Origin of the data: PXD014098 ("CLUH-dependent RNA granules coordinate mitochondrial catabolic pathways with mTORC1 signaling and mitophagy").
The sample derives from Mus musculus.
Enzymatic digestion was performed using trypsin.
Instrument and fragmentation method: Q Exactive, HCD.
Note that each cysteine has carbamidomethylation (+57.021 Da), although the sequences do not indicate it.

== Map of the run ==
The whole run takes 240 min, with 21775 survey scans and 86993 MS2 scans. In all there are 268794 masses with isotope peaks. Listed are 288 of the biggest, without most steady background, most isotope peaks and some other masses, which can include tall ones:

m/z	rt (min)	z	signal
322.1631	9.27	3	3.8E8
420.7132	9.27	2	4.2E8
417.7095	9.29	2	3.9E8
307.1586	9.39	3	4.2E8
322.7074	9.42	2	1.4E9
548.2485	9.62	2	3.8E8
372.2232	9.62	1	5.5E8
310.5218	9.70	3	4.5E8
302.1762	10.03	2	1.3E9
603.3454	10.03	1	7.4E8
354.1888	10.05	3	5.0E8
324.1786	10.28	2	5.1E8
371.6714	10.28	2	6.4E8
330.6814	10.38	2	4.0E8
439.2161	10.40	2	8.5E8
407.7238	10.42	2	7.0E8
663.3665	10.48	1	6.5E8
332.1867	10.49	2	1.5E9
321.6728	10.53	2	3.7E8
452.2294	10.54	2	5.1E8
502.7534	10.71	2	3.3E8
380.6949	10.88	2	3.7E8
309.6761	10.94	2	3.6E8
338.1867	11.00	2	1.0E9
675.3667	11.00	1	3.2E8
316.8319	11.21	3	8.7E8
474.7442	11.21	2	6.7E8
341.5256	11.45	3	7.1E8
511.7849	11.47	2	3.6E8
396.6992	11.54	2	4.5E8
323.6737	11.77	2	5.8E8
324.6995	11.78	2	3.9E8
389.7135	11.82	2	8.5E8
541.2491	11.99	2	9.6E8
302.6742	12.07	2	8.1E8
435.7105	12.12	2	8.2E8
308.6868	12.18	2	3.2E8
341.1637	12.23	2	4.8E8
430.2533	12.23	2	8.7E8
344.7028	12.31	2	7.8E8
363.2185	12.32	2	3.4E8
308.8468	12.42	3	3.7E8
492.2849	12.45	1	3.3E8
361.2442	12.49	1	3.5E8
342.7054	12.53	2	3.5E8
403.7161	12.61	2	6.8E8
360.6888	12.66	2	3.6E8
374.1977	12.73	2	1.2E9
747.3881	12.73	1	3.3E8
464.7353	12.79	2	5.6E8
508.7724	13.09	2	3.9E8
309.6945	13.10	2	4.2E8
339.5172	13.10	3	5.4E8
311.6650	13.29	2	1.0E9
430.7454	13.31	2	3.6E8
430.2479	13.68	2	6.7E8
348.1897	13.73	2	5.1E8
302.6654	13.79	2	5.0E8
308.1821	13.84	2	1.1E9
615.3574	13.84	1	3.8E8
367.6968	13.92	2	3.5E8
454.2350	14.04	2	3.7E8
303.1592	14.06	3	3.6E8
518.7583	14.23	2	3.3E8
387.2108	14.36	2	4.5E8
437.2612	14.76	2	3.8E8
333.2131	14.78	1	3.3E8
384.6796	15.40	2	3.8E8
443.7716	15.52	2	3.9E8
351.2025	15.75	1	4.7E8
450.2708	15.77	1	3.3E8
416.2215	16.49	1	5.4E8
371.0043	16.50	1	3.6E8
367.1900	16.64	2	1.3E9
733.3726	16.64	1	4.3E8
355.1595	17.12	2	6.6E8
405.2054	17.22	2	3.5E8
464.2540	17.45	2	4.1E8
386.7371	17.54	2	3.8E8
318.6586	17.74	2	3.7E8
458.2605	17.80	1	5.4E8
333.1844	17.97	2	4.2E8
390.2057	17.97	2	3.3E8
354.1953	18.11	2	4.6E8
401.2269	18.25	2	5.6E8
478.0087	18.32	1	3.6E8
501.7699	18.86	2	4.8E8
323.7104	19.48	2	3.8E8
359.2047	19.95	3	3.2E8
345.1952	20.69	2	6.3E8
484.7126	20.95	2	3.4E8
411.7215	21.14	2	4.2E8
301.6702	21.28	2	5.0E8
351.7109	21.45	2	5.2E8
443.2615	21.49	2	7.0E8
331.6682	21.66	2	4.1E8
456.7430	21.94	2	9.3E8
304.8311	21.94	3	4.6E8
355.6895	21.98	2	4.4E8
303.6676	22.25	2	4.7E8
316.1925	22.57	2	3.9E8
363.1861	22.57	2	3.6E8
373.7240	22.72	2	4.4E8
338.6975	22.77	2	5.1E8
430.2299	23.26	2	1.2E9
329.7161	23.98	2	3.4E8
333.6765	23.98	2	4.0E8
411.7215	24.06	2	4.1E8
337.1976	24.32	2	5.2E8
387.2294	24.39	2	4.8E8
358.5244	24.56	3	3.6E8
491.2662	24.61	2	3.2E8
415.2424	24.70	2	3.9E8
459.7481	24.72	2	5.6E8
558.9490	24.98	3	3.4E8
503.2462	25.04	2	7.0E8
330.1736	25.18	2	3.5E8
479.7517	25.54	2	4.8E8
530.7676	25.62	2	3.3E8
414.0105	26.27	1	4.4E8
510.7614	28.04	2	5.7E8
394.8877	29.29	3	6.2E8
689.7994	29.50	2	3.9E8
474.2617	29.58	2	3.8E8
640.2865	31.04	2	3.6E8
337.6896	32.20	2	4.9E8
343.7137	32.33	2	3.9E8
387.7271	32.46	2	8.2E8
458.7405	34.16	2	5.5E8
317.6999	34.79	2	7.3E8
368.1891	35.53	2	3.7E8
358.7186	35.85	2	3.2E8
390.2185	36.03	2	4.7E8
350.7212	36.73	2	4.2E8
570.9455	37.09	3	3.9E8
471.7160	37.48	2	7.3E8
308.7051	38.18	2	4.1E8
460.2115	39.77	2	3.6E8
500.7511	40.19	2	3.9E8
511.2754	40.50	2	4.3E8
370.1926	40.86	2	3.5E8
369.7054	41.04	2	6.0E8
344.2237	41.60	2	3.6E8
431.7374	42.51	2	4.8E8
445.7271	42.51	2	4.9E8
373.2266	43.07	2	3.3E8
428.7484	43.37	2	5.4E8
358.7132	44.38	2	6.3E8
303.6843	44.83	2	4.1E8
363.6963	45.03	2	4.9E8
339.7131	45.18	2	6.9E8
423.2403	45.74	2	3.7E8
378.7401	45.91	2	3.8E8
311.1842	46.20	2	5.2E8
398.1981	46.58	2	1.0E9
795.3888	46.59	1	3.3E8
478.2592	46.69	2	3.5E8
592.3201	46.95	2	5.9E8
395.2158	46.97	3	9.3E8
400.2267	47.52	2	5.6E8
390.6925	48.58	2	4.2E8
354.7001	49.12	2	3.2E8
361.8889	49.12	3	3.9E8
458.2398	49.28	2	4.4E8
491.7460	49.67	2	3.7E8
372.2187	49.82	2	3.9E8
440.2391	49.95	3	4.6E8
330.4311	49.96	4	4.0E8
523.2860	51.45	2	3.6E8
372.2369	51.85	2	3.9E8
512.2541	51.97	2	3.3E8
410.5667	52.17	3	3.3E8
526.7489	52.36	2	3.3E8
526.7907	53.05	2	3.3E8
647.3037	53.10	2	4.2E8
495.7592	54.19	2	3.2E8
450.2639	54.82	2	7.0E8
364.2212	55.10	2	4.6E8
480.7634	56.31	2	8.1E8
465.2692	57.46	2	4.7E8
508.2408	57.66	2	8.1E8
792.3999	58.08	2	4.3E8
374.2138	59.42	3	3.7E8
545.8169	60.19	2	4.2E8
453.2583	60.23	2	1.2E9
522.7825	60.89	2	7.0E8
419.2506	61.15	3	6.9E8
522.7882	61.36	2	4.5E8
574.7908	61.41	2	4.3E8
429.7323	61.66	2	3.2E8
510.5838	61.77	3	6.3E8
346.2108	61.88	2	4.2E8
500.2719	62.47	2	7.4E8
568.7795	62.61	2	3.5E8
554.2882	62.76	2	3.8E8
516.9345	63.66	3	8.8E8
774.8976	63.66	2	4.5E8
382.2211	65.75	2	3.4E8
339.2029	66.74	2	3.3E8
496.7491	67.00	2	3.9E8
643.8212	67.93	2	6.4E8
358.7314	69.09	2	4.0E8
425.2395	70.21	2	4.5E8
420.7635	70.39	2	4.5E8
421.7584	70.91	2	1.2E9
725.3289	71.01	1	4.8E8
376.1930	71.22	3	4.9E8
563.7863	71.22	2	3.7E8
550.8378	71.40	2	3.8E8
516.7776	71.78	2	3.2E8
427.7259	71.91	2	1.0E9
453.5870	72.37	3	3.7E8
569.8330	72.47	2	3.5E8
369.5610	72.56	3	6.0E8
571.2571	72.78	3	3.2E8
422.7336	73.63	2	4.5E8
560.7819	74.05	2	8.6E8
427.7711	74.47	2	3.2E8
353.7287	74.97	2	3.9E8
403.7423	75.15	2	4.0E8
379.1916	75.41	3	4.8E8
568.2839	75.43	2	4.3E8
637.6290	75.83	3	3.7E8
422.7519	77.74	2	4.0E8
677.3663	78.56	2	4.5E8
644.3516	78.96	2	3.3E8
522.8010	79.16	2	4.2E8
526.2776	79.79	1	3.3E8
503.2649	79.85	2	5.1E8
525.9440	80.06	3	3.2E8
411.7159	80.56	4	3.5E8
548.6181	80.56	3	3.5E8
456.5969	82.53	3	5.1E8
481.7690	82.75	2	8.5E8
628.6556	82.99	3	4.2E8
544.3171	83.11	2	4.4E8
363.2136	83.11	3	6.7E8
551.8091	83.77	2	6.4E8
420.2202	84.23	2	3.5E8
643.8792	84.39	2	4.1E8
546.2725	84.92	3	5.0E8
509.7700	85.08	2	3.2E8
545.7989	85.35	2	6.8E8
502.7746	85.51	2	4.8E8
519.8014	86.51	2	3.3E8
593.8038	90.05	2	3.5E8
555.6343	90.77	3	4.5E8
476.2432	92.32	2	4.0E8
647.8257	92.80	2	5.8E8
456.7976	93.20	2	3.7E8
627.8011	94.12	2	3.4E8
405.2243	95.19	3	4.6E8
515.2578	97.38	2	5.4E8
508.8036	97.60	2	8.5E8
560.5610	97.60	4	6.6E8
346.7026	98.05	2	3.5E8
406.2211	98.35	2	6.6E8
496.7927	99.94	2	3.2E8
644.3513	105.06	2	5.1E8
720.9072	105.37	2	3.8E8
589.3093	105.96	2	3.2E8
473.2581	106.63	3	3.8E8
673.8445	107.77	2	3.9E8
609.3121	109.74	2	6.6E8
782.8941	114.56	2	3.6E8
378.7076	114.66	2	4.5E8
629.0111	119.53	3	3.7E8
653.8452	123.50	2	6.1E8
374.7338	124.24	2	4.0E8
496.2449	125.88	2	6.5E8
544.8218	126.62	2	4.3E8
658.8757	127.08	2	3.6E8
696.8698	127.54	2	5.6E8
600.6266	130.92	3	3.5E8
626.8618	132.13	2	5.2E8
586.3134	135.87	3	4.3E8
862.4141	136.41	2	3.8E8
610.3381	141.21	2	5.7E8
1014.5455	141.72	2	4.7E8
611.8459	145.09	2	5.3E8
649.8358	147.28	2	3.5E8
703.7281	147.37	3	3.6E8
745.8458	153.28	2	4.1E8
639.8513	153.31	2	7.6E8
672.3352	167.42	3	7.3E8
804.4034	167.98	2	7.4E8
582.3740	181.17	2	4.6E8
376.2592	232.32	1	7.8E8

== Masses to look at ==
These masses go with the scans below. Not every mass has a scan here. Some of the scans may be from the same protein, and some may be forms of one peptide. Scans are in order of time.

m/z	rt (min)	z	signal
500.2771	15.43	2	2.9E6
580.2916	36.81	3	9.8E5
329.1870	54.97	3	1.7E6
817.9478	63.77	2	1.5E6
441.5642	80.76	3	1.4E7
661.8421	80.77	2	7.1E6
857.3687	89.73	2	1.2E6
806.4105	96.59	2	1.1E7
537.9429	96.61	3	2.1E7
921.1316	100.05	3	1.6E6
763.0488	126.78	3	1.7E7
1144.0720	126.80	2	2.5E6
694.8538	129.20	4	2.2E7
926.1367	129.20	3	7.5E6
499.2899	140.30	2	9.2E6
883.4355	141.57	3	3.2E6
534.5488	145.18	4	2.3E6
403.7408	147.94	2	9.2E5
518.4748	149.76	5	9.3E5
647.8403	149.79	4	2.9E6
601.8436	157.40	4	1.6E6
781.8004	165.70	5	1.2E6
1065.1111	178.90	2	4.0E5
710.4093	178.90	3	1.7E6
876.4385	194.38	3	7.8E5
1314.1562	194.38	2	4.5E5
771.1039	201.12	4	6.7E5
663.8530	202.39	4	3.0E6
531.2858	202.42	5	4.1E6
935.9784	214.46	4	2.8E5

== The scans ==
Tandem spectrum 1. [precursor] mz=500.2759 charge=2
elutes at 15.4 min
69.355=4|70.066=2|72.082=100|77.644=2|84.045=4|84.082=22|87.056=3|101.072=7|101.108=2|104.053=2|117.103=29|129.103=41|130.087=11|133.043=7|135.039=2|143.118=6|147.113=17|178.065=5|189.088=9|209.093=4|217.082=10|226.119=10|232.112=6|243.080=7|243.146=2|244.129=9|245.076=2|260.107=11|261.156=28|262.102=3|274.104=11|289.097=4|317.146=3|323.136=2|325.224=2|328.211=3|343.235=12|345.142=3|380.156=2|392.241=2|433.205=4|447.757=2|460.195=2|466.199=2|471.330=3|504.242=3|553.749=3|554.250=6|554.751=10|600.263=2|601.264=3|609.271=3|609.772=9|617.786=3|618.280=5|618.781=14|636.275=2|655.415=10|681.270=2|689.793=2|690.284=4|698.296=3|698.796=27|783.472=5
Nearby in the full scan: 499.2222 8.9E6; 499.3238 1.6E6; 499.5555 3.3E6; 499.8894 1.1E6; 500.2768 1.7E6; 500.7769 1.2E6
ID: SEGAPSPVKK
Confidence: 99%
Other candidates: nothing close
Protein: Protein ELYS (Ahctf1, Q8CJF7)
Assigned peaks:
- 70.066: P immonium
- 72.082: V immonium
- 84.045: E-H2O immonium
- 84.082: K-NH3 immonium
- 101.108: K immonium
- 129.103: y1-H2O
- 130.087: y1-NH3
- 147.113: y1
- 189.088: a2
- 217.082: b2
- 226.119: internal-GAP
- 274.104: b3
- 317.146: a4
- 325.224: internal-PVK
- 328.211: y6 2+
- 345.142: b4
- 392.241: y8 2+
- 447.757: y9-H2O 2+
- 471.330: y4
- 655.415: y6
- 783.472: y8

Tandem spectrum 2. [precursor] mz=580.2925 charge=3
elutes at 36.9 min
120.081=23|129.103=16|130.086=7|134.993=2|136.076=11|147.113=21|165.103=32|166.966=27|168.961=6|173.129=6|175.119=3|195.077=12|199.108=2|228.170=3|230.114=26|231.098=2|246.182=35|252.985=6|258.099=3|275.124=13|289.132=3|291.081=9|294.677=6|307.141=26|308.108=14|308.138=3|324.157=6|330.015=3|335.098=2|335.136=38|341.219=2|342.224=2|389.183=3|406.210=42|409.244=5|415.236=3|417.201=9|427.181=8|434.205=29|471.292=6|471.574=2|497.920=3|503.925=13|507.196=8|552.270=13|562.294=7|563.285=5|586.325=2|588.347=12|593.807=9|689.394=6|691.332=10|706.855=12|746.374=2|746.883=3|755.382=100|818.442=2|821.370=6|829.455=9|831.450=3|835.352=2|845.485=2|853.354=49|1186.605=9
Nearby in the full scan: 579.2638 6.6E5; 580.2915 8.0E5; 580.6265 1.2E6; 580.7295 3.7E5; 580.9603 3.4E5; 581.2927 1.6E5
ID: TQPPEPAAEETPSRTK
Confidence: 90%
Other candidates: nothing close
Protein: Protein ELYS (Ahctf1, Q8CJF7)
Assigned peaks:
- 129.103: y1-H2O
- 130.086: y1-NH3
- 147.113: y1
- 230.114: b2
- 294.677: y5 2+
- 324.157: internal-PPE
- 406.210: b4-H2O
- 471.574: y13 3+
- 503.925: y14 3+
- 563.285: internal-PPEPAA
- 588.347: y5
- 593.807: y11 2+
- 689.394: y6
- 706.855: y13 2+
- 746.374: y14-H2O 2+
- 755.382: y14 2+
- 818.442: y7
- 1186.605: y11

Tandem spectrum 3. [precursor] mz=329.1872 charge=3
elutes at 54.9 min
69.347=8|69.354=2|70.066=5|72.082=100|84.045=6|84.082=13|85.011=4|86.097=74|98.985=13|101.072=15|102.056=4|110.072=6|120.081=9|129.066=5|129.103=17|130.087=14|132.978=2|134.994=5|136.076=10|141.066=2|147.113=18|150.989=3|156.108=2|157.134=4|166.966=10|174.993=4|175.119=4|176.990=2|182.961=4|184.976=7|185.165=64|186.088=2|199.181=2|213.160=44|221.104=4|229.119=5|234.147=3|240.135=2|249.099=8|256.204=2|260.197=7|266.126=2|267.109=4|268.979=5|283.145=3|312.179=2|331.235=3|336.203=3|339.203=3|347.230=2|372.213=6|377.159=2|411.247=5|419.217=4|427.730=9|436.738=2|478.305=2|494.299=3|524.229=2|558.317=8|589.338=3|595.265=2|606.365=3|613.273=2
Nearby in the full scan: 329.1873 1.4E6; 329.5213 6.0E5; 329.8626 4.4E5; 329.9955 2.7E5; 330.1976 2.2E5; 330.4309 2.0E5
ID: LEHQFALK
Confidence: 99%
Other candidates: nothing close
Protein: Lysosomal alpha-mannosidase (Man2b1, O09159)
Assigned peaks:
- 84.045: E-H2O immonium
- 84.082: K-NH3 immonium
- 86.097: L/I immonium
- 101.072: Q immonium
- 102.056: E immonium
- 110.072: H immonium
- 120.081: F immonium
- 129.103: y1-H2O
- 130.087: y1-NH3
- 147.113: y1
- 260.197: y2
- 331.235: y3
- 372.213: y6 2+
- 427.730: y7-H2O 2+
- 436.738: y7 2+
- 478.305: y4
- 589.338: y5-NH3
- 606.365: y5

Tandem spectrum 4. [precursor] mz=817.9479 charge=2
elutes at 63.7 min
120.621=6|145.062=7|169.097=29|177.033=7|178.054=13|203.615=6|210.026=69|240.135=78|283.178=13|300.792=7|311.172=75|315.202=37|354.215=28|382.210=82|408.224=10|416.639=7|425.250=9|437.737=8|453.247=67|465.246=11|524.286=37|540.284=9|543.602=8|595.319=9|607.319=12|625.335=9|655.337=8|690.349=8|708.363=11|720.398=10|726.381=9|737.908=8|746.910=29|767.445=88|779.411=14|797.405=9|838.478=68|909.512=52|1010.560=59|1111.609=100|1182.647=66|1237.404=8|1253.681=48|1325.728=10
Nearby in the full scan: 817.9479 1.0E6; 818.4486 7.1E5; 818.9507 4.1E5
ID: IHTTPDTPEIRQVK
Confidence: 45%
Other candidates: VPGKPM[Oxidation]IEKYLTDK (prob. 5%); another sequence or form (prob. 50%)
Protein: Nebulin (Neb, A0A571BF58), if the peptide is right
Assigned peaks for the leading candidate:
- 425.250: a4
- 453.247: b4
- 1182.647: y10

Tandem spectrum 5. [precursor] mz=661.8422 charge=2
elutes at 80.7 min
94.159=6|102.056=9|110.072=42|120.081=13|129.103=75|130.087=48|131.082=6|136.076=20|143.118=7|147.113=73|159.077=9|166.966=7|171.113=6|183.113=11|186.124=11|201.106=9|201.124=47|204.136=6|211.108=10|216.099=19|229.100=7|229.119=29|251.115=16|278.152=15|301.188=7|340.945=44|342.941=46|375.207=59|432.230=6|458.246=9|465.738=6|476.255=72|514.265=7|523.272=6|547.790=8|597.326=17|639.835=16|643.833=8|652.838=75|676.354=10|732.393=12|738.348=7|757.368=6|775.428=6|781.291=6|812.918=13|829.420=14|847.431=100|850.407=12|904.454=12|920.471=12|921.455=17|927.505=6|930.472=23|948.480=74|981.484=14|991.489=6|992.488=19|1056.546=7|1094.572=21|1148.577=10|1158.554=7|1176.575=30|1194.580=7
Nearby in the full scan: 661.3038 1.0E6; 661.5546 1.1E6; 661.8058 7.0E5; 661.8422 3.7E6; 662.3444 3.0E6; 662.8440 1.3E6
ID: EVISRFDTPMK
Confidence: 99%
Other candidates: nothing close
Protein: Lysosomal alpha-mannosidase (Man2b1, O09159)
Assigned peaks:
- 102.056: a1
- 120.081: F immonium
- 129.103: y1-H2O
- 130.087: y1-NH3
- 147.113: y1
- 201.106: internal-PM-CO
- 201.124: a2
- 211.108: b2-H2O
- 229.100: internal-PM
- 229.119: b2
- 278.152: y2
- 375.207: y3
- 458.246: y4-H2O
- 465.738: b8-H2O 2+
- 476.255: y4
- 514.265: b9-H2O 2+
- 523.272: b9 2+
- 547.790: y9 2+
- 597.326: y10 2+
- 652.838: p-H2O 2+
- 738.348: y6
- 829.420: b7-H2O
- 847.431: b7
- 930.472: b8-H2O
- 948.480: b8
- 981.484: y8
- 1094.572: y9
- 1148.577: a10
- 1158.554: b10-H2O
- 1176.575: b10

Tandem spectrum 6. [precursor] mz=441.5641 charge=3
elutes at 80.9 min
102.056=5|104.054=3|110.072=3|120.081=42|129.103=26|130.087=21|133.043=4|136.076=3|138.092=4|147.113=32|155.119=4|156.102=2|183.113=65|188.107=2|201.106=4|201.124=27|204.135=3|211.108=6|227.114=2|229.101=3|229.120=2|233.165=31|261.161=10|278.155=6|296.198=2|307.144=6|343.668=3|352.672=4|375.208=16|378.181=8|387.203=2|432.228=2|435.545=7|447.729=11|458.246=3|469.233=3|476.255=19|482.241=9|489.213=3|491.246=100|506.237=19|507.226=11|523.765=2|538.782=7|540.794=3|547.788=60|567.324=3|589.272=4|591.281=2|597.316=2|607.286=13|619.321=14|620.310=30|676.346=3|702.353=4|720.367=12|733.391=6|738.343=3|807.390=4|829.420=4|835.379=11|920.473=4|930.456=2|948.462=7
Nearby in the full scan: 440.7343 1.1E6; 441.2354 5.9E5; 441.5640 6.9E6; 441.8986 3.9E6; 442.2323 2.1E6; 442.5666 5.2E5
Same neutral mass as scan 5, in a different charge state and at about the same time. Shared peaks include that scan's b2, y1, y2, y3, y4, y6, y9 2+ and y10 2+.
ID: EVISRFDTPMK
Confidence: 99%
Other candidates: nothing close
Protein: Lysosomal alpha-mannosidase (Man2b1, O09159)
Assigned peaks:
- 102.056: a1
- 104.054: M immonium
- 120.081: F immonium
- 129.103: y1-H2O
- 130.087: y1-NH3
- 147.113: y1
- 188.107: y3 2+
- 201.106: internal-PM-CO
- 201.124: a2
- 211.108: b2-H2O
- 229.101: internal-PM
- 229.120: b2
- 278.155: y2
- 375.208: y3
- 447.729: y7 2+
- 458.246: y4-H2O
- 476.255: y4
- 482.241: y8-H2O 2+
- 491.246: y8 2+
- 506.237: internal-SRFD
- 538.782: y9-H2O 2+
- 547.788: y9 2+
- 567.324: b5-H2O
- 591.281: y5
- 597.316: y10 2+
- 738.343: y6
- 829.420: b7-H2O
- 930.456: b8-H2O

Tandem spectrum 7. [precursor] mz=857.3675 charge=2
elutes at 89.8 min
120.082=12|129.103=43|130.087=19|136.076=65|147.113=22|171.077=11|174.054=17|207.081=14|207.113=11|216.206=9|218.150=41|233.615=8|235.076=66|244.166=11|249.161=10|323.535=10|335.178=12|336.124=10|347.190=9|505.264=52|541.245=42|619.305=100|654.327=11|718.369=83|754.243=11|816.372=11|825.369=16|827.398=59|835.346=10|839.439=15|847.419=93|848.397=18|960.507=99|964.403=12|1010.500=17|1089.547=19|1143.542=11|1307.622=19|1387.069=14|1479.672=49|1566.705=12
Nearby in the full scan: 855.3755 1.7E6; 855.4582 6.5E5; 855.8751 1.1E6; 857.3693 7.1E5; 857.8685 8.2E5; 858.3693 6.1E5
ID: M[Oxidation]SGDW[Dioxidation]ELEVNGTEAK
Confidence: 90%
Other candidates: nothing close
Protein: Complement component 1 Q subcomponent-binding protein, mitochondrial (C1qbp, Q8R5L1)
Assigned peaks:
- 129.103: y1-H2O
- 130.087: y1-NH3
- 147.113: y1
- 171.077: b2-CH4SO
- 207.081: a2
- 218.150: y2
- 235.076: b2
- 347.190: y3
- 505.264: y5
- 619.305: y6
- 718.369: y7
- 754.243: b6
- 825.369: p-CH4SO 2+
- 847.419: y8
- 960.507: y9
- 1089.547: y10
- 1307.622: y11
- 1479.672: y13
- 1566.705: y14

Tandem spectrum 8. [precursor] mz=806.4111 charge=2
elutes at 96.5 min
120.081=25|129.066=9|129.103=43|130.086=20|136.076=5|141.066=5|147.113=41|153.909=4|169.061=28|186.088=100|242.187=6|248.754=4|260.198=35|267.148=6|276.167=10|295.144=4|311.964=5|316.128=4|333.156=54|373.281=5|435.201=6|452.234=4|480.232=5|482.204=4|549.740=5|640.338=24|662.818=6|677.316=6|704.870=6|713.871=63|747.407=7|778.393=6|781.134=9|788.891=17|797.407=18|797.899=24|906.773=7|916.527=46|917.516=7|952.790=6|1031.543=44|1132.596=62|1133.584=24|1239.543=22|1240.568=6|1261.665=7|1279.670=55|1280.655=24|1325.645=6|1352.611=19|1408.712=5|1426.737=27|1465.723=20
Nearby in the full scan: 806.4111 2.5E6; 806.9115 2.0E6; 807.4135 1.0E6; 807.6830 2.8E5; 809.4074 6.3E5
ID: GQFFTDSNGREILK
Confidence: 99%
Other candidates: nothing close
Protein: Lysosomal alpha-mannosidase (Man2b1, O09159)
Assigned peaks:
- 120.081: F immonium
- 129.103: y1-H2O
- 130.086: y1-NH3
- 147.113: y1
- 169.061: b2-NH3
- 186.088: b2
- 242.187: y2-H2O
- 260.198: y2
- 267.148: internal-FF-CO
- 295.144: internal-FF
- 316.128: b3-NH3
- 333.156: b3
- 373.281: y3
- 640.338: y11 2+
- 704.870: y12-H2O 2+
- 713.871: y12 2+
- 797.407: p-H2O 2+
- 797.899: p-NH3 2+
- 916.527: y8
- 1031.543: y9
- 1132.596: y10
- 1239.543: b11
- 1261.665: y11-H2O
- 1279.670: y11
- 1426.737: y12
- 1465.723: b13

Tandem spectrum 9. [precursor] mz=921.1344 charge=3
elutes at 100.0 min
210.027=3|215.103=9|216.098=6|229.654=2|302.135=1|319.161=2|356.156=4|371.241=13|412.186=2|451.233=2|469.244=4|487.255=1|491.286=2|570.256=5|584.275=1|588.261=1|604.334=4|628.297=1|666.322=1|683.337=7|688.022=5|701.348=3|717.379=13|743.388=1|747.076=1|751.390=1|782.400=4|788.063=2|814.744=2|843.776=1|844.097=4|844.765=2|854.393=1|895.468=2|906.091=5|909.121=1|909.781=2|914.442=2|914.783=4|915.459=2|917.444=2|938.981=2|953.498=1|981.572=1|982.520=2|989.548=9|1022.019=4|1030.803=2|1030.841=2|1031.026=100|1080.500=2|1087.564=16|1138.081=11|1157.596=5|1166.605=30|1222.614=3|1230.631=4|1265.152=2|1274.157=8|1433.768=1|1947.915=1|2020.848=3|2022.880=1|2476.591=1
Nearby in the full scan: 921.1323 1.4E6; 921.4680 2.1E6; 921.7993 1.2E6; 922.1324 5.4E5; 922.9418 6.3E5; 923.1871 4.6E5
ID: DVSQGTLPSSGAVEPEPEPQGTPGRLR
Confidence: 90%
Other candidates: nothing close
Protein: Protein ELYS (Ahctf1, Q8CJF7)
Assigned peaks:
- 215.103: b2
- 216.098: internal-SQ
- 302.135: b3
- 412.186: b4-H2O
- 491.286: y9 2+
- 570.256: b6-H2O
- 588.261: b6
- 604.334: y11 2+
- 683.337: b7-H2O
- 701.348: b7
- 717.379: y13 2+
- 895.468: y17 2+
- 915.459: p-NH3 3+
- 938.981: y18 2+
- 981.572: y9
- 1022.019: y20-H2O 2+
- 1031.026: y20 2+
- 1087.564: y21 2+
- 1138.081: y22 2+
- 1157.596: y23-H2O 2+
- 1166.605: y23 2+
- 1230.631: y24 2+
- 1265.152: y25-H2O 2+
- 1274.157: y25 2+
- 1433.768: y13

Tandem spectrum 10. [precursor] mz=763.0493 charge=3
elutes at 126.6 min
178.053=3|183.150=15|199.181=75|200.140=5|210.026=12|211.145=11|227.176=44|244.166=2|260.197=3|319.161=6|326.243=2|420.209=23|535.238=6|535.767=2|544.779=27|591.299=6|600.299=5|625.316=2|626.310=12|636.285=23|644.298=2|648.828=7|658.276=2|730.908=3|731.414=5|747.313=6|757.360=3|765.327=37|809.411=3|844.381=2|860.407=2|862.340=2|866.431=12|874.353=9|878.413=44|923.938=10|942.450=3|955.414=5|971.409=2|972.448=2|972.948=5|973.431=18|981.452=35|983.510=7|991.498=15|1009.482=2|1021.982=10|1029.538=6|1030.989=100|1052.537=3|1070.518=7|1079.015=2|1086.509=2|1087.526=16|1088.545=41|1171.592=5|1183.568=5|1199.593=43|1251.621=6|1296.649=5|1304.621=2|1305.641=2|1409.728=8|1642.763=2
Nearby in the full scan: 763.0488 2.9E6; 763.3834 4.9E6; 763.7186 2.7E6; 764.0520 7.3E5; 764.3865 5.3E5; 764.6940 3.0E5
ID: LLVDDDRGVSEPLLETDTGDK
Confidence: 99%
Other candidates: nothing close
Protein: Lysosomal alpha-mannosidase (Man2b1, O09159)
Assigned peaks:
- 183.150: internal-PL-CO
- 199.181: a2
- 211.145: internal-PL
- 227.176: b2
- 319.161: y3
- 326.243: b3
- 420.209: y4
- 535.238: y5
- 544.779: y10 2+
- 591.299: b11-H2O 2+
- 600.299: b11 2+
- 636.285: y6
- 644.298: y12-NH3 2+
- 648.828: b12 2+
- 747.313: y7-H2O
- 765.327: y7
- 809.411: b7-H2O
- 860.407: y8-H2O
- 866.431: y16 2+
- 878.413: y8
- 923.938: y17 2+
- 972.448: y18-H2O 2+
- 972.948: y18-NH3 2+
- 981.452: y18 2+
- 983.510: b9
- 991.498: y9
- 1021.982: y19-H2O 2+
- 1030.989: y19 2+
- 1052.537: b10-H2O
- 1079.015: y20-NH3 2+
- 1087.526: y20 2+
- 1088.545: y10
- 1171.592: a11
- 1199.593: b11
- 1296.649: b12
- 1304.621: y12
- 1409.728: b13

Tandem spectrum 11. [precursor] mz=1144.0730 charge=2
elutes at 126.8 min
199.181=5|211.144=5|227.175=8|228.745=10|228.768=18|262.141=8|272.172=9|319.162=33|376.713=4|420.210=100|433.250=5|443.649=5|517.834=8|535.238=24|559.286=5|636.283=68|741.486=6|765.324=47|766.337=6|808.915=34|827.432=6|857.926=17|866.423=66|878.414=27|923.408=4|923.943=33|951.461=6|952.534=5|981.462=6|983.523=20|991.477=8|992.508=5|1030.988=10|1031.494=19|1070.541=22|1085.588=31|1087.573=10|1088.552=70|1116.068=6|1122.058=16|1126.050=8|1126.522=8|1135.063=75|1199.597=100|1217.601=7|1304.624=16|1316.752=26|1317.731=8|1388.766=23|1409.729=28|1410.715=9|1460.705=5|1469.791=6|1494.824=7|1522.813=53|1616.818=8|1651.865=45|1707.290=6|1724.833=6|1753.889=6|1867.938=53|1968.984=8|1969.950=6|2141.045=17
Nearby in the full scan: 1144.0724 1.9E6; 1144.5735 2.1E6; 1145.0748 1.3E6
Same neutral mass as scan 10, in a different charge state and at about the same time. Shared peaks include that scan's y7, y8, y10, y12, y16 2+, y17 2+, y18 2+ and y19 2+.
ID: LLVDDDRGVSEPLLETDTGDK
Confidence: 99%
Other candidates: nothing close
Protein: Lysosomal alpha-mannosidase (Man2b1, O09159)
Assigned peaks:
- 199.181: a2
- 211.144: internal-PL
- 227.175: b2
- 262.141: y2
- 319.162: y3
- 420.210: y4
- 535.238: y5
- 636.283: y6
- 765.324: y7
- 808.915: y15 2+
- 827.432: b7
- 857.926: y16-NH3 2+
- 866.423: y16 2+
- 878.414: y8
- 923.943: y17 2+
- 981.462: y18 2+
- 983.523: b9
- 1030.988: y19 2+
- 1031.494: y19 2+ isotope
- 1070.541: b10
- 1088.552: y10
- 1135.063: p-H2O 2+
- 1199.597: b11
- 1217.601: y11
- 1304.624: y12
- 1409.729: b13
- 1460.705: y14
- 1494.824: a14
- 1522.813: b14
- 1616.818: y15
- 1651.865: b15
- 1867.938: b17
- 1968.984: b18
- 2141.045: b20

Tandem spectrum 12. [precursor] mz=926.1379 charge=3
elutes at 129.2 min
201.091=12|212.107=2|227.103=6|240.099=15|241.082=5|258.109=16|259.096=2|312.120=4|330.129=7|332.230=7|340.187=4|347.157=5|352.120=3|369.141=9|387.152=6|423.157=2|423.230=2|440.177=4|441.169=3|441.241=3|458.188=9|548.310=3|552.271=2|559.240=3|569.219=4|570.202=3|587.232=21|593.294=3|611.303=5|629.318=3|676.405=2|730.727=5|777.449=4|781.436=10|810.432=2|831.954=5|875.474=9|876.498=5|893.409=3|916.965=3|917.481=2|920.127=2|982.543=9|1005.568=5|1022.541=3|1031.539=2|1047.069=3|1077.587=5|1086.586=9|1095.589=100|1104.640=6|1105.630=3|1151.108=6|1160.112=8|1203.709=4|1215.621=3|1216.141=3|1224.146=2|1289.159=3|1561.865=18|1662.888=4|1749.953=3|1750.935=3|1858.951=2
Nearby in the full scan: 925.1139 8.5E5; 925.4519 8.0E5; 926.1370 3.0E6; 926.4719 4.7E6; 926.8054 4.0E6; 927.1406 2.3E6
ID: AEEQEPELTSTPNFVVEVTKTDGKK
Confidence: 99%
Other candidates: nothing close
Protein: Complement component 1 Q subcomponent-binding protein, mitochondrial (C1qbp, Q8R5L1)
Assigned peaks:
- 201.091: b2
- 227.103: internal-EP
- 240.099: internal-EQ-H2O
- 258.109: internal-EQ
- 312.120: b3-H2O
- 330.129: b3
- 332.230: y3
- 340.187: internal-PEL
- 369.141: internal-EEQ-H2O
- 387.152: internal-EEQ
- 440.177: b4-H2O
- 441.169: b4-NH3
- 458.188: b4
- 548.310: y5
- 559.240: a5
- 569.219: b5-H2O
- 570.202: b5-NH3
- 587.232: b5
- 629.318: internal-PELTST
- 676.405: y6
- 777.449: y7
- 781.436: y14 2+
- 831.954: y15 2+
- 875.474: y16 2+
- 876.498: y8
- 917.481: y17-NH3 2+
- 920.127: p-H2O 3+
- 982.543: y18 2+
- 1005.568: y9
- 1047.069: y19 2+
- 1086.586: y20-H2O 2+
- 1095.589: y20 2+
- 1104.640: y10
- 1151.108: y21-H2O 2+
- 1160.112: y21 2+
- 1203.709: y11
- 1215.621: y22-NH3 2+
- 1224.146: y22 2+
- 1561.865: y14
- 1662.888: y15
- 1749.953: y16

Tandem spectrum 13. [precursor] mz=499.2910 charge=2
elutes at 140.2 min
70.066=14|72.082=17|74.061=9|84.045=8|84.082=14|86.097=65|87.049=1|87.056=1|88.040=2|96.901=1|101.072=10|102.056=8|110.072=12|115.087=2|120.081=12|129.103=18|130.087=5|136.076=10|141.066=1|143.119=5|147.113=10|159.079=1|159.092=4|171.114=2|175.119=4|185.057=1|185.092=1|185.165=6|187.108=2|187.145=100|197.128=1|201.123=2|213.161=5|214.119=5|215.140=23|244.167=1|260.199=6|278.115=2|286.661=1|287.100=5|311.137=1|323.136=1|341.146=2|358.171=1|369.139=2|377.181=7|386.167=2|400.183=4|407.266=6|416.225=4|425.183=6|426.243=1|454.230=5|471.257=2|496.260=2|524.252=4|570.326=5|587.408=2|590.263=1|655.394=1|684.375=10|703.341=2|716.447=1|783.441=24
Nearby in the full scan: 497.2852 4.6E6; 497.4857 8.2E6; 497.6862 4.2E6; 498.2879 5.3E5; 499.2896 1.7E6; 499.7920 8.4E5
ID: TLVNYFLK
Confidence: 99%
Other candidates: nothing close
Protein: Lysosomal alpha-mannosidase (Man2b1, O09159)
Assigned peaks:
- 72.082: V immonium
- 74.061: a1
- 84.082: K-NH3 immonium
- 86.097: L/I immonium
- 87.056: N immonium
- 120.081: F immonium
- 129.103: y1-H2O
- 130.087: y1-NH3
- 136.076: Y immonium
- 147.113: y1
- 185.165: internal-LV-CO
- 187.145: a2
- 197.128: b2-H2O
- 213.161: internal-LV
- 214.119: internal-VN
- 215.140: b2
- 260.199: y2
- 278.115: internal-NY
- 377.181: internal-VNY
- 407.266: y3
- 425.183: internal-NYF
- 524.252: internal-VNYF
- 570.326: y4
- 684.375: y5
- 783.441: y6

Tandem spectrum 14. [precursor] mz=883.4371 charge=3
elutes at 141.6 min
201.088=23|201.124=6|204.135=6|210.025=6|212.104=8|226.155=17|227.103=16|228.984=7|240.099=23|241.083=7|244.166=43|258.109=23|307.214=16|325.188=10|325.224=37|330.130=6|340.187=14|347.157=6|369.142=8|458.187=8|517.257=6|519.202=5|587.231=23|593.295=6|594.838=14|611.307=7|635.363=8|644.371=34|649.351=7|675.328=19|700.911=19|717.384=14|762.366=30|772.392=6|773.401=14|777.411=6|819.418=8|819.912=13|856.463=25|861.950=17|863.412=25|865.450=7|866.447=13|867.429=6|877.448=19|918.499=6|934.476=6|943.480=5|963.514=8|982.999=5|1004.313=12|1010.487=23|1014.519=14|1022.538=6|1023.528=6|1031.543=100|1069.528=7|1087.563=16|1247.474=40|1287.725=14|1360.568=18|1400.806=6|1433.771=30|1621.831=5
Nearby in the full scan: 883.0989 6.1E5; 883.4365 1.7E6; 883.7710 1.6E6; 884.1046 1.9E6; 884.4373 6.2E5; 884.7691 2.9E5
Relative to scan 12, the neutral mass is about 128.10 Da lighter. The peaks in common include scan 12's b2, b3, b4 and b5. Shifted by that mass, divided by the ion's charge: that scan's y7 to 649.351 (y6 here), y9 to 877.448 (y8 here), y14 to 1433.771 (y13 here), y14 2+ to 717.384 (y13 2+ here), y16 to 1621.831 (y15 here).
ID: AEEQEPELTSTPNFVVEVTKTDGK
Confidence: 99%
Other candidates: nothing close
Protein: Complement component 1 Q subcomponent-binding protein, mitochondrial (C1qbp, Q8R5L1)
Assigned peaks:
- 201.088: b2
- 204.135: y2
- 330.130: b3
- 340.187: internal-PEL
- 458.187: b4
- 587.231: b5
- 649.351: y6
- 717.384: y13 2+
- 861.950: y16 2+
- 877.448: y8
- 918.499: y17 2+
- 982.999: y18 2+
- 1022.538: y19-H2O 2+
- 1031.543: y19 2+
- 1087.563: y20-NH3 2+
- 1433.771: y13
- 1621.831: y15

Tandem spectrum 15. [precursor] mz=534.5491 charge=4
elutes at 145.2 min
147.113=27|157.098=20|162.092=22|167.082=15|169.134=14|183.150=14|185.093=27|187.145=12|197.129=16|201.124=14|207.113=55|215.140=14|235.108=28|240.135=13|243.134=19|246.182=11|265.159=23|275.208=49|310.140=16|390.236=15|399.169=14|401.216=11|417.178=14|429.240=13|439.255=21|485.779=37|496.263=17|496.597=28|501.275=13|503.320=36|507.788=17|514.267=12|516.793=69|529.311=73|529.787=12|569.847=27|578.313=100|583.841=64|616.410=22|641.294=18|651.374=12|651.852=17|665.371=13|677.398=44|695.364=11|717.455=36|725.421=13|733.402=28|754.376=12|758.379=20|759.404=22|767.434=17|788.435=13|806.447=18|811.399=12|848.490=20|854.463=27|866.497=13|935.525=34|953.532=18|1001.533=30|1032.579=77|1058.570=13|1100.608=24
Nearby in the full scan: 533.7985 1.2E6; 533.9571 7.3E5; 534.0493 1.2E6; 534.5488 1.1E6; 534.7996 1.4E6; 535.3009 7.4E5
ID: KVDQMVRLPVYEGNFIVK
Confidence: 90%
Other candidates: nothing close
Protein: Lysosomal alpha-mannosidase (Man2b1, O09159)
Assigned peaks:
- 147.113: y1
- 246.182: y2
- 429.240: b7 2+
- 485.779: b8 2+
- 583.841: b10 2+
- 665.371: b11 2+
- 677.398: y6
- 788.435: y7-H2O
- 806.447: y7
- 953.532: b8-NH3
Looks chimeric with: IPSFPPDLGFPERK (3+, m/z 533.96): y4 529.311, y6 733.402, b7 754.376, y9 1058.570

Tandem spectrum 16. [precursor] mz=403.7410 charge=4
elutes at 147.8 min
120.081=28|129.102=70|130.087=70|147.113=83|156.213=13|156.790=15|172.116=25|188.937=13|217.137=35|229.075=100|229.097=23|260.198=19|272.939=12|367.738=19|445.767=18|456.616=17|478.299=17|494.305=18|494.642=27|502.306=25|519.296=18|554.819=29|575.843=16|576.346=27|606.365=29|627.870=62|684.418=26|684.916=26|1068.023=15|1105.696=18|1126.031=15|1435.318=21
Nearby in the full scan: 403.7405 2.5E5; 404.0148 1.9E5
Relative to scan 3, the neutral mass is about 626.40 Da heavier. Recurring here: that scan's y1, y2, y4 and y5.
ID: MLLLRLEHQFALK
Confidence: 98%
Other candidates: nothing close
Protein: Lysosomal alpha-mannosidase (Man2b1, O09159)
Assigned peaks:
- 120.081: F immonium
- 129.102: y1-H2O
- 130.087: y1-NH3
- 147.113: y1
- 217.137: a2
- 260.198: y2
- 456.616: y11 3+
- 478.299: y4
- 494.305: y12 3+
- 494.642: y12 3+ isotope
- 606.365: y5
- 627.870: y10 2+
- 684.418: y11 2+
- 684.916: y11 2+ isotope

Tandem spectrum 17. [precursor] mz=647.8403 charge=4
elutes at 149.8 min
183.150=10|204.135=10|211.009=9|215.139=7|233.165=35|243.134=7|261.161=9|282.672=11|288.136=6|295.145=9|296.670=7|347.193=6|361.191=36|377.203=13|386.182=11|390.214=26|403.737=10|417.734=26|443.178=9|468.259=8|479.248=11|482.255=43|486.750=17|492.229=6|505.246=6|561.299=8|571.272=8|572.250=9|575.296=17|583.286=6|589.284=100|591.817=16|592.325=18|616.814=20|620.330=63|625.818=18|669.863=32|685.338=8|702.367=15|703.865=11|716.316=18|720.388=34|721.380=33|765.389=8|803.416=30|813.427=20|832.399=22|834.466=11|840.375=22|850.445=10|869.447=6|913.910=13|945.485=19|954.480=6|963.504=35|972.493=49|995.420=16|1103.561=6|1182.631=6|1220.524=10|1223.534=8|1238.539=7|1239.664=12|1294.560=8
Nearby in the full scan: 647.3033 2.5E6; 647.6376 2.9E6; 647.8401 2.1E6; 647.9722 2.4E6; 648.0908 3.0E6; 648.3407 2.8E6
ID: GQRHLELEWTVGPIPVRDDWGK
Confidence: 99%
Other candidates: nothing close
Protein: Lysosomal alpha-mannosidase (Man2b1, O09159)
Assigned peaks:
- 204.135: y2
- 215.139: internal-LE-CO
- 243.134: internal-LE
- 288.136: internal-WT
- 296.670: b5 2+
- 361.191: b6 2+
- 390.214: y3
- 417.734: b7 2+
- 468.259: internal-PVRD
- 479.248: b4
- 482.255: b8 2+
- 486.750: y8 2+
- 505.246: y4
- 575.296: b9 2+
- 583.286: internal-PVRDD
- 591.817: y10 2+
- 616.814: b10-H2O 2+
- 620.330: y11 2+
- 625.818: b10 2+
- 669.863: y12 2+
- 703.865: b12 2+
- 720.388: y13 2+
- 721.380: b6
- 813.427: y14 2+
- 834.466: b7
- 945.485: b8-H2O
- 954.480: y8-H2O
- 963.504: b8
- 972.493: y8
- 1182.631: y10

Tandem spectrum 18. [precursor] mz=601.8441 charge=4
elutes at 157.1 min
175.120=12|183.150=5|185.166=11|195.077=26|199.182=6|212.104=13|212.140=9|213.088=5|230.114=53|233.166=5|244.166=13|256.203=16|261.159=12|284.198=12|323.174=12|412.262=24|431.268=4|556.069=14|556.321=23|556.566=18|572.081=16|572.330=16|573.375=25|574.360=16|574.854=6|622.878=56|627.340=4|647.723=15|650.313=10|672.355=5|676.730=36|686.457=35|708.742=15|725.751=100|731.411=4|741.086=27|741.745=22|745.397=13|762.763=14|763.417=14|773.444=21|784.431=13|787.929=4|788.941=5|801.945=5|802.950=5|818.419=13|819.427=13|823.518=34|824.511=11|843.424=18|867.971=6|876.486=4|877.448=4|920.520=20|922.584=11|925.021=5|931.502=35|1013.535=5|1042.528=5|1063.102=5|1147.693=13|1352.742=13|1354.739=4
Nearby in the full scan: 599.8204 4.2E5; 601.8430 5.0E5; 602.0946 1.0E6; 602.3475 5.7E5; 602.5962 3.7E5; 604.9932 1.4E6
ID: TQFSGLRQELPPQVHLLTLAR
Confidence: 99%
Other candidates: nothing close
Protein: Lysosomal alpha-mannosidase (Man2b1, O09159)
Assigned peaks:
- 175.120: y1
- 212.104: b2-H2O
- 213.088: b2-NH3
- 230.114: b2
- 323.174: internal-PPQ
- 412.262: y7 2+
- 573.375: y5
- 622.878: y11 2+
- 647.723: y17 3+
- 676.730: y18 3+
- 686.457: y6
- 725.751: y19 3+
- 823.518: y7
- 922.584: y8
- 1147.693: y10

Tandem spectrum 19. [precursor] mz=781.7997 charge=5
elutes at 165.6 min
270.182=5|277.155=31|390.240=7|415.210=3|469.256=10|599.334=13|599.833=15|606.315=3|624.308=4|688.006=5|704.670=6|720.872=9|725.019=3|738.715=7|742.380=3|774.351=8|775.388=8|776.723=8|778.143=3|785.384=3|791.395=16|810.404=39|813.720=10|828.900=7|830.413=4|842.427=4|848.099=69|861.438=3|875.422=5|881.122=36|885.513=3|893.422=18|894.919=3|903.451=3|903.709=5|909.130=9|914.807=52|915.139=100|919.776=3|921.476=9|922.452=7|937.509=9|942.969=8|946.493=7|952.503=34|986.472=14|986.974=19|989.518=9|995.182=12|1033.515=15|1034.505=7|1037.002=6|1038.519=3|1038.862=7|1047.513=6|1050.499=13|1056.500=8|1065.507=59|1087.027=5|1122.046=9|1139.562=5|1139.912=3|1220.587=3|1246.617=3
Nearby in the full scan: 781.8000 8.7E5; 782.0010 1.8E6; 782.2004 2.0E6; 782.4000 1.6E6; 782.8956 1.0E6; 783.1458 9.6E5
ID: IYITDGQMQLTVLTDRSQGGSSLQDGSLELMVHRR
Confidence: 90%
Other candidates: nothing close
Protein: Lysosomal alpha-mannosidase (Man2b1, O09159)
Assigned peaks:
- 277.155: b2
- 390.240: b3
- 599.334: y10 2+
- 599.833: y10 2+ isotope
- 606.315: b5
- 720.872: y12 2+
- 776.723: y21 3+
- 791.395: b7
- 810.404: y22 3+
- 848.099: y23 3+
- 881.122: y24 3+
- 914.807: y25 3+
- 915.139: y25 3+ isotope
- 921.476: y17 2+
- 952.503: y26 3+
- 995.182: y27 3+
- 1038.862: y28 3+
- 1050.499: b9
- 1246.617: b11-H2O

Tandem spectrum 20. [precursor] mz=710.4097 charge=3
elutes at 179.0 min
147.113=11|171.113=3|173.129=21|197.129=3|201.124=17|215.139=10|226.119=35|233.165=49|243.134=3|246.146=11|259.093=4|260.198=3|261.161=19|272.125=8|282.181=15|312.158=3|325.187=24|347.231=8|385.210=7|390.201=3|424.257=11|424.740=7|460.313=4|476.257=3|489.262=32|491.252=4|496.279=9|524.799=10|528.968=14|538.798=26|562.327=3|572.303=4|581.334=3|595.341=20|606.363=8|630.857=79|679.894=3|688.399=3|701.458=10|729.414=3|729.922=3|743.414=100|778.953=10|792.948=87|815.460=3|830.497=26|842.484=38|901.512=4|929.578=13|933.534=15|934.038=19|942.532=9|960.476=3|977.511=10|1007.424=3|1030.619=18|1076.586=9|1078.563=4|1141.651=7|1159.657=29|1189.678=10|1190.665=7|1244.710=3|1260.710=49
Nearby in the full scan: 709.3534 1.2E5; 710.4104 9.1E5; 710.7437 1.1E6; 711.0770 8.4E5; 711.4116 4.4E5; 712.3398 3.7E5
ID: HRLLAEQEVLAPQVVLSLGG
Confidence: 90%
Other candidates: nothing close
Protein: Lysosomal alpha-mannosidase (Man2b1, O09159)
Assigned peaks:
- 171.113: internal-LG
- 173.129: internal-LS-CO
- 201.124: internal-LS
- 226.119: internal-PQ
- 246.146: y3
- 282.181: internal-LAP
- 325.187: internal-PQV
- 424.257: internal-PQVV
- 424.740: b7 2+
- 489.262: b8 2+
- 538.798: b9 2+
- 595.341: b10 2+
- 630.857: b11 2+
- 743.414: b13 2+
- 792.948: b14 2+
- 842.484: b15 2+
- 933.534: b17-H2O 2+
- 934.038: b17-NH3 2+
- 942.532: b17 2+
- 977.511: b8
- 1076.586: b9
- 1189.678: b10
- 1260.710: b11

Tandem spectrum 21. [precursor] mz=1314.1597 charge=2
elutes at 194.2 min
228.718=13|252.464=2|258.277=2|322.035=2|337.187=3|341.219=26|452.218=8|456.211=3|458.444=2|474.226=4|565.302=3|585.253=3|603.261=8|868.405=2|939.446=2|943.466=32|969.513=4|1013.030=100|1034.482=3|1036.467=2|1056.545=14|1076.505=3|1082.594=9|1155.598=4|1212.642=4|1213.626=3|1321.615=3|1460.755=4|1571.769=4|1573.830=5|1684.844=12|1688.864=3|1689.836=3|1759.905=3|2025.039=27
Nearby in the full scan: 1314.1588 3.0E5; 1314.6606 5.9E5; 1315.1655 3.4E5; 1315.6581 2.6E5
ID: ASDSLEPPAADLFTGVLPNNYNPPK
Confidence: 90%
Other candidates: nothing close
Protein: Lysosomal alpha-mannosidase (Man2b1, O09159)
Assigned peaks:
- 337.187: internal-PPAA
- 341.219: y3
- 452.218: internal-PPAAD
- 456.211: b5-H2O
- 474.226: b5
- 565.302: internal-PPAADL
- 585.253: b6-H2O
- 603.261: b6
- 868.405: b9
- 939.446: b10
- 943.466: y8
- 1013.030: y19 2+
- 1036.467: b11-H2O
- 1056.545: y9
- 1155.598: y10
- 1212.642: y11
- 1460.755: y13
- 1571.769: b16
- 1573.830: y14
- 1684.844: b17
- 1688.864: y15
- 1759.905: y16
- 2025.039: y19

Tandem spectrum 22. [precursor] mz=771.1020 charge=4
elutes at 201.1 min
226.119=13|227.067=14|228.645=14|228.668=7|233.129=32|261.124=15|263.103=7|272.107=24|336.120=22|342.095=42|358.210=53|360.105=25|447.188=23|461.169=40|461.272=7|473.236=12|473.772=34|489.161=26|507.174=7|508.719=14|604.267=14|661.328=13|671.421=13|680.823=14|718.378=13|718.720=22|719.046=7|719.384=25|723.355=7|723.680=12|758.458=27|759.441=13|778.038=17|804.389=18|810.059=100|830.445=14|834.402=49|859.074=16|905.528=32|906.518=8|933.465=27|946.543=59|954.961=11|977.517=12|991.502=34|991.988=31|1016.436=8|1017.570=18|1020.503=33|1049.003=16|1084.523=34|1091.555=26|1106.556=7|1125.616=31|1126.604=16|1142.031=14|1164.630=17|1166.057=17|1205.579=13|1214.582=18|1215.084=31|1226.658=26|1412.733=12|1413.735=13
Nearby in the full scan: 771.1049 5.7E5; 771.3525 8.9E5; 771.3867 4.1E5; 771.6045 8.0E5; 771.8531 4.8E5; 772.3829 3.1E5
ID: EDDFFPYADGPHMFWTGYFSSRPALK
Confidence: 99%
Other candidates: nothing close
Protein: Lysosomal alpha-mannosidase (Man2b1, O09159)
Assigned peaks:
- 227.067: b2-H2O
- 342.095: b3-H2O
- 360.105: b3
- 447.188: internal-PYAD
- 489.161: b4-H2O
- 507.174: b4
- 661.328: y17 3+
- 671.421: y6
- 723.355: y19 3+
- 758.458: y7
- 810.059: y21 3+
- 859.074: y22 3+
- 905.528: y8
- 991.502: y17 2+
- 1049.003: y18 2+
- 1084.523: y19 2+
- 1125.616: y10
- 1166.057: y20 2+
- 1205.579: y21-H2O 2+
- 1214.582: y21 2+
- 1215.084: y21 2+ isotope
- 1226.658: y11
- 1412.733: y12
- 1413.735: y12 isotope
Looks chimeric with: GTMLGKIEFEGQSVDFVDPNK (3+, m/z 771.05): y3 358.210, y4 473.236, b8 830.445, y7 834.402, y8 933.465, b9 977.517, y9 1020.503, b10 1106.556

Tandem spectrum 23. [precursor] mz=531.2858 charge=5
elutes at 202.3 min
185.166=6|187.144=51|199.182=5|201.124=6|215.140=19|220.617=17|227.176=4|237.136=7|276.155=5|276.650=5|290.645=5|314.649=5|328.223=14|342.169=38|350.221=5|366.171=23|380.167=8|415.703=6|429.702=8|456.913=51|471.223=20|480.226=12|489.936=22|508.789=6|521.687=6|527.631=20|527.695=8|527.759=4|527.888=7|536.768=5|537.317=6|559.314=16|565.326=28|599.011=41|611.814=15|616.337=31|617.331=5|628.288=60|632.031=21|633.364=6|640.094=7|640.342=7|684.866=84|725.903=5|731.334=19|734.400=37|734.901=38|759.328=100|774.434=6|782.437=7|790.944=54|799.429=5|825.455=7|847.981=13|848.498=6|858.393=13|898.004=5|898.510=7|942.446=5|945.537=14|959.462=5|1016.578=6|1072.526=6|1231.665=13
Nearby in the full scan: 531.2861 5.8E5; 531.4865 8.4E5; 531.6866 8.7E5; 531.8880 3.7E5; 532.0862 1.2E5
ID: PARDMGMVTILVHNTASALRELEK
Confidence: 90%
Other candidates: nothing close
Assigned peaks:
- 187.144: internal-TI-CO
- 199.182: internal-IL-CO
- 201.124: internal-VT
- 215.140: internal-TI
- 220.617: b4 2+
- 227.176: internal-IL
- 237.136: internal-VH
- 276.155: y2
- 314.649: b6 2+
- 328.223: internal-TIL
- 350.221: internal-LVH
- 380.167: b7 2+
- 429.702: b8 2+
- 456.913: y12 3+
- 471.223: b9-H2O 2+
- 480.226: b9 2+
- 489.936: y13 3+
- 508.789: y9 2+
- 527.631: y14 3+
- 527.759: b10-H2O 2+
- 536.768: b10 2+
- 559.314: y10 2+
- 565.326: y15 3+
- 599.011: y16 3+
- 616.337: y11 2+
- 628.288: b6
- 632.031: y17 3+
- 684.866: y12 2+
- 731.334: a7
- 734.400: y13 2+
- 734.901: y13 2+ isotope
- 759.328: b7
- 790.944: y14 2+
- 858.393: b8
- 898.004: y16 2+
- 898.510: y16 2+ isotope
- 945.537: y8
- 1016.578: y9
- 1072.526: b10
- 1231.665: y11

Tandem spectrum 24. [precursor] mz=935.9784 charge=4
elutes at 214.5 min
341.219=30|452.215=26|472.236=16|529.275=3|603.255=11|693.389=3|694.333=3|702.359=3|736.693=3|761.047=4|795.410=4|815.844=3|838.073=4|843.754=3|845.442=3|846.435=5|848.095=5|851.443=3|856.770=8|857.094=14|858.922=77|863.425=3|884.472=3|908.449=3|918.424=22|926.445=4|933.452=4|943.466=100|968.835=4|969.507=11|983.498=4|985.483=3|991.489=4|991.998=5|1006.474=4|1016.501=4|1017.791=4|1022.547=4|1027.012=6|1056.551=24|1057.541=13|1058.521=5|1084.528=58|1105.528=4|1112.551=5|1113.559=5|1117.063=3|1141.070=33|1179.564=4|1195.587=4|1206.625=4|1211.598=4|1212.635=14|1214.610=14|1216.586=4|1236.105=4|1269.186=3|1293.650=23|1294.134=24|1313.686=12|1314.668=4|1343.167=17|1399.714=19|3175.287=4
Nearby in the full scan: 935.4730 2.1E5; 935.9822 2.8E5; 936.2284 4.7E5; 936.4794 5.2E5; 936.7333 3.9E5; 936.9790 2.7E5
Compared with scan 21, this peptide measures about 1113.58 Da heavier. Recurring here: that scan's y3, y8, y9 and y11.
ID: LRMEELWRASDSLEPPAADLFTGVLPNNYNPPK
Confidence: 90%
Other candidates: nothing close
Protein: Lysosomal alpha-mannosidase (Man2b1, O09159)
Assigned peaks:
- 341.219: y3
- 452.215: internal-PPAAD
- 472.236: y8 2+
- 603.255: internal-PNNYN
- 761.047: b20 3+
- 843.754: b22 3+
- 858.922: b14 2+
- 926.445: y8-NH3
- 943.466: y8
- 991.489: b17 2+
- 991.998: b17 2+ isotope
- 1027.012: b18 2+
- 1056.551: y9
- 1084.528: b19 2+
- 1141.070: b20 2+
- 1212.635: y11
- 1214.610: b21 2+
- 1293.650: b23 2+
- 1313.686: y12
- 1343.167: b24 2+
- 1399.714: b25 2+

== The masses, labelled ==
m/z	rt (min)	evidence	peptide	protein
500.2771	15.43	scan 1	SEGAPSPVKK	Ahctf1
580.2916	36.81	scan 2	TQPPEPAAEETPSRTK	Ahctf1
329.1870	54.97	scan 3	LEHQFALK	Man2b1
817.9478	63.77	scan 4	IHTTPDTPEIRQVK (only a guess)	Neb, if the peptide is right
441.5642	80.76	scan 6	EVISRFDTPMK	Man2b1
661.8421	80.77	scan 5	EVISRFDTPMK	Man2b1
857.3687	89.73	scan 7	M[Oxidation]SGDW[Dioxidation]ELEVNGTEAK	C1qbp
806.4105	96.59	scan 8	GQFFTDSNGREILK	Man2b1
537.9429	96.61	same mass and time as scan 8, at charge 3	GQFFTDSNGREILK	Man2b1
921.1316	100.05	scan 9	DVSQGTLPSSGAVEPEPEPQGTPGRLR	Ahctf1
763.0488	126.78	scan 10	LLVDDDRGVSEPLLETDTGDK	Man2b1
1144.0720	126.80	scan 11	LLVDDDRGVSEPLLETDTGDK	Man2b1
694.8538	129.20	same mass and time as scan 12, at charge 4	AEEQEPELTSTPNFVVEVTKTDGKK	C1qbp
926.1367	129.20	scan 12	AEEQEPELTSTPNFVVEVTKTDGKK	C1qbp
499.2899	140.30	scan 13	TLVNYFLK	Man2b1
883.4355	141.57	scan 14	AEEQEPELTSTPNFVVEVTKTDGK	C1qbp
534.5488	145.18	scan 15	KVDQMVRLPVYEGNFIVK	Man2b1
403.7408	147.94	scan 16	MLLLRLEHQFALK	Man2b1
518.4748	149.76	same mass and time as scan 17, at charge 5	GQRHLELEWTVGPIPVRDDWGK	Man2b1
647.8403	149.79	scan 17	GQRHLELEWTVGPIPVRDDWGK	Man2b1
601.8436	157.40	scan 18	TQFSGLRQELPPQVHLLTLAR	Man2b1
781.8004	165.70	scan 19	IYITDGQMQLTVLTDRSQGGSSLQDGSLELMVHRR	Man2b1
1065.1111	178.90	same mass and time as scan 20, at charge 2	HRLLAEQEVLAPQVVLSLGG	Man2b1
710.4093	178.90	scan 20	HRLLAEQEVLAPQVVLSLGG	Man2b1
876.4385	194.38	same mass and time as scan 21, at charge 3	ASDSLEPPAADLFTGVLPNNYNPPK	Man2b1
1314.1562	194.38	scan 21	ASDSLEPPAADLFTGVLPNNYNPPK	Man2b1
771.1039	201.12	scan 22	EDDFFPYADGPHMFWTGYFSSRPALK	Man2b1
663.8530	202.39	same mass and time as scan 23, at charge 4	PARDMGMVTILVHNTASALRELEK	-
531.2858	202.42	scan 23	PARDMGMVTILVHNTASALRELEK	-
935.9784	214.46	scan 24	LRMEELWRASDSLEPPAADLFTGVLPNNYNPPK	Man2b1

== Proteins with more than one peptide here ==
- Scans 1, 2 and 9: 3 peptides of Protein ELYS (Ahctf1, Q8CJF7). These scans cover residues 1376-1385, 1803-1829 and 1832-1847 of its 2243 residues.
- Scans 3, 5, 6, 8, 10, 11, 13, 15, 16, 17, 18, 19, 20, 21, 22 and 24: 14 peptides of Lysosomal alpha-mannosidase (Man2b1, O09159). These scans cover residues 233-265, 291-298, 374-399, 521-538, 707-739, 742-755, 783-838, 857-876, 888-908 and 913-925 of its 1013 residues.
- Scans 7, 12 and 14: 3 peptides of Complement component 1 Q subcomponent-binding protein, mitochondrial (C1qbp, Q8R5L1). These scans cover residues 103-117 and 153-177 of its 279 residues.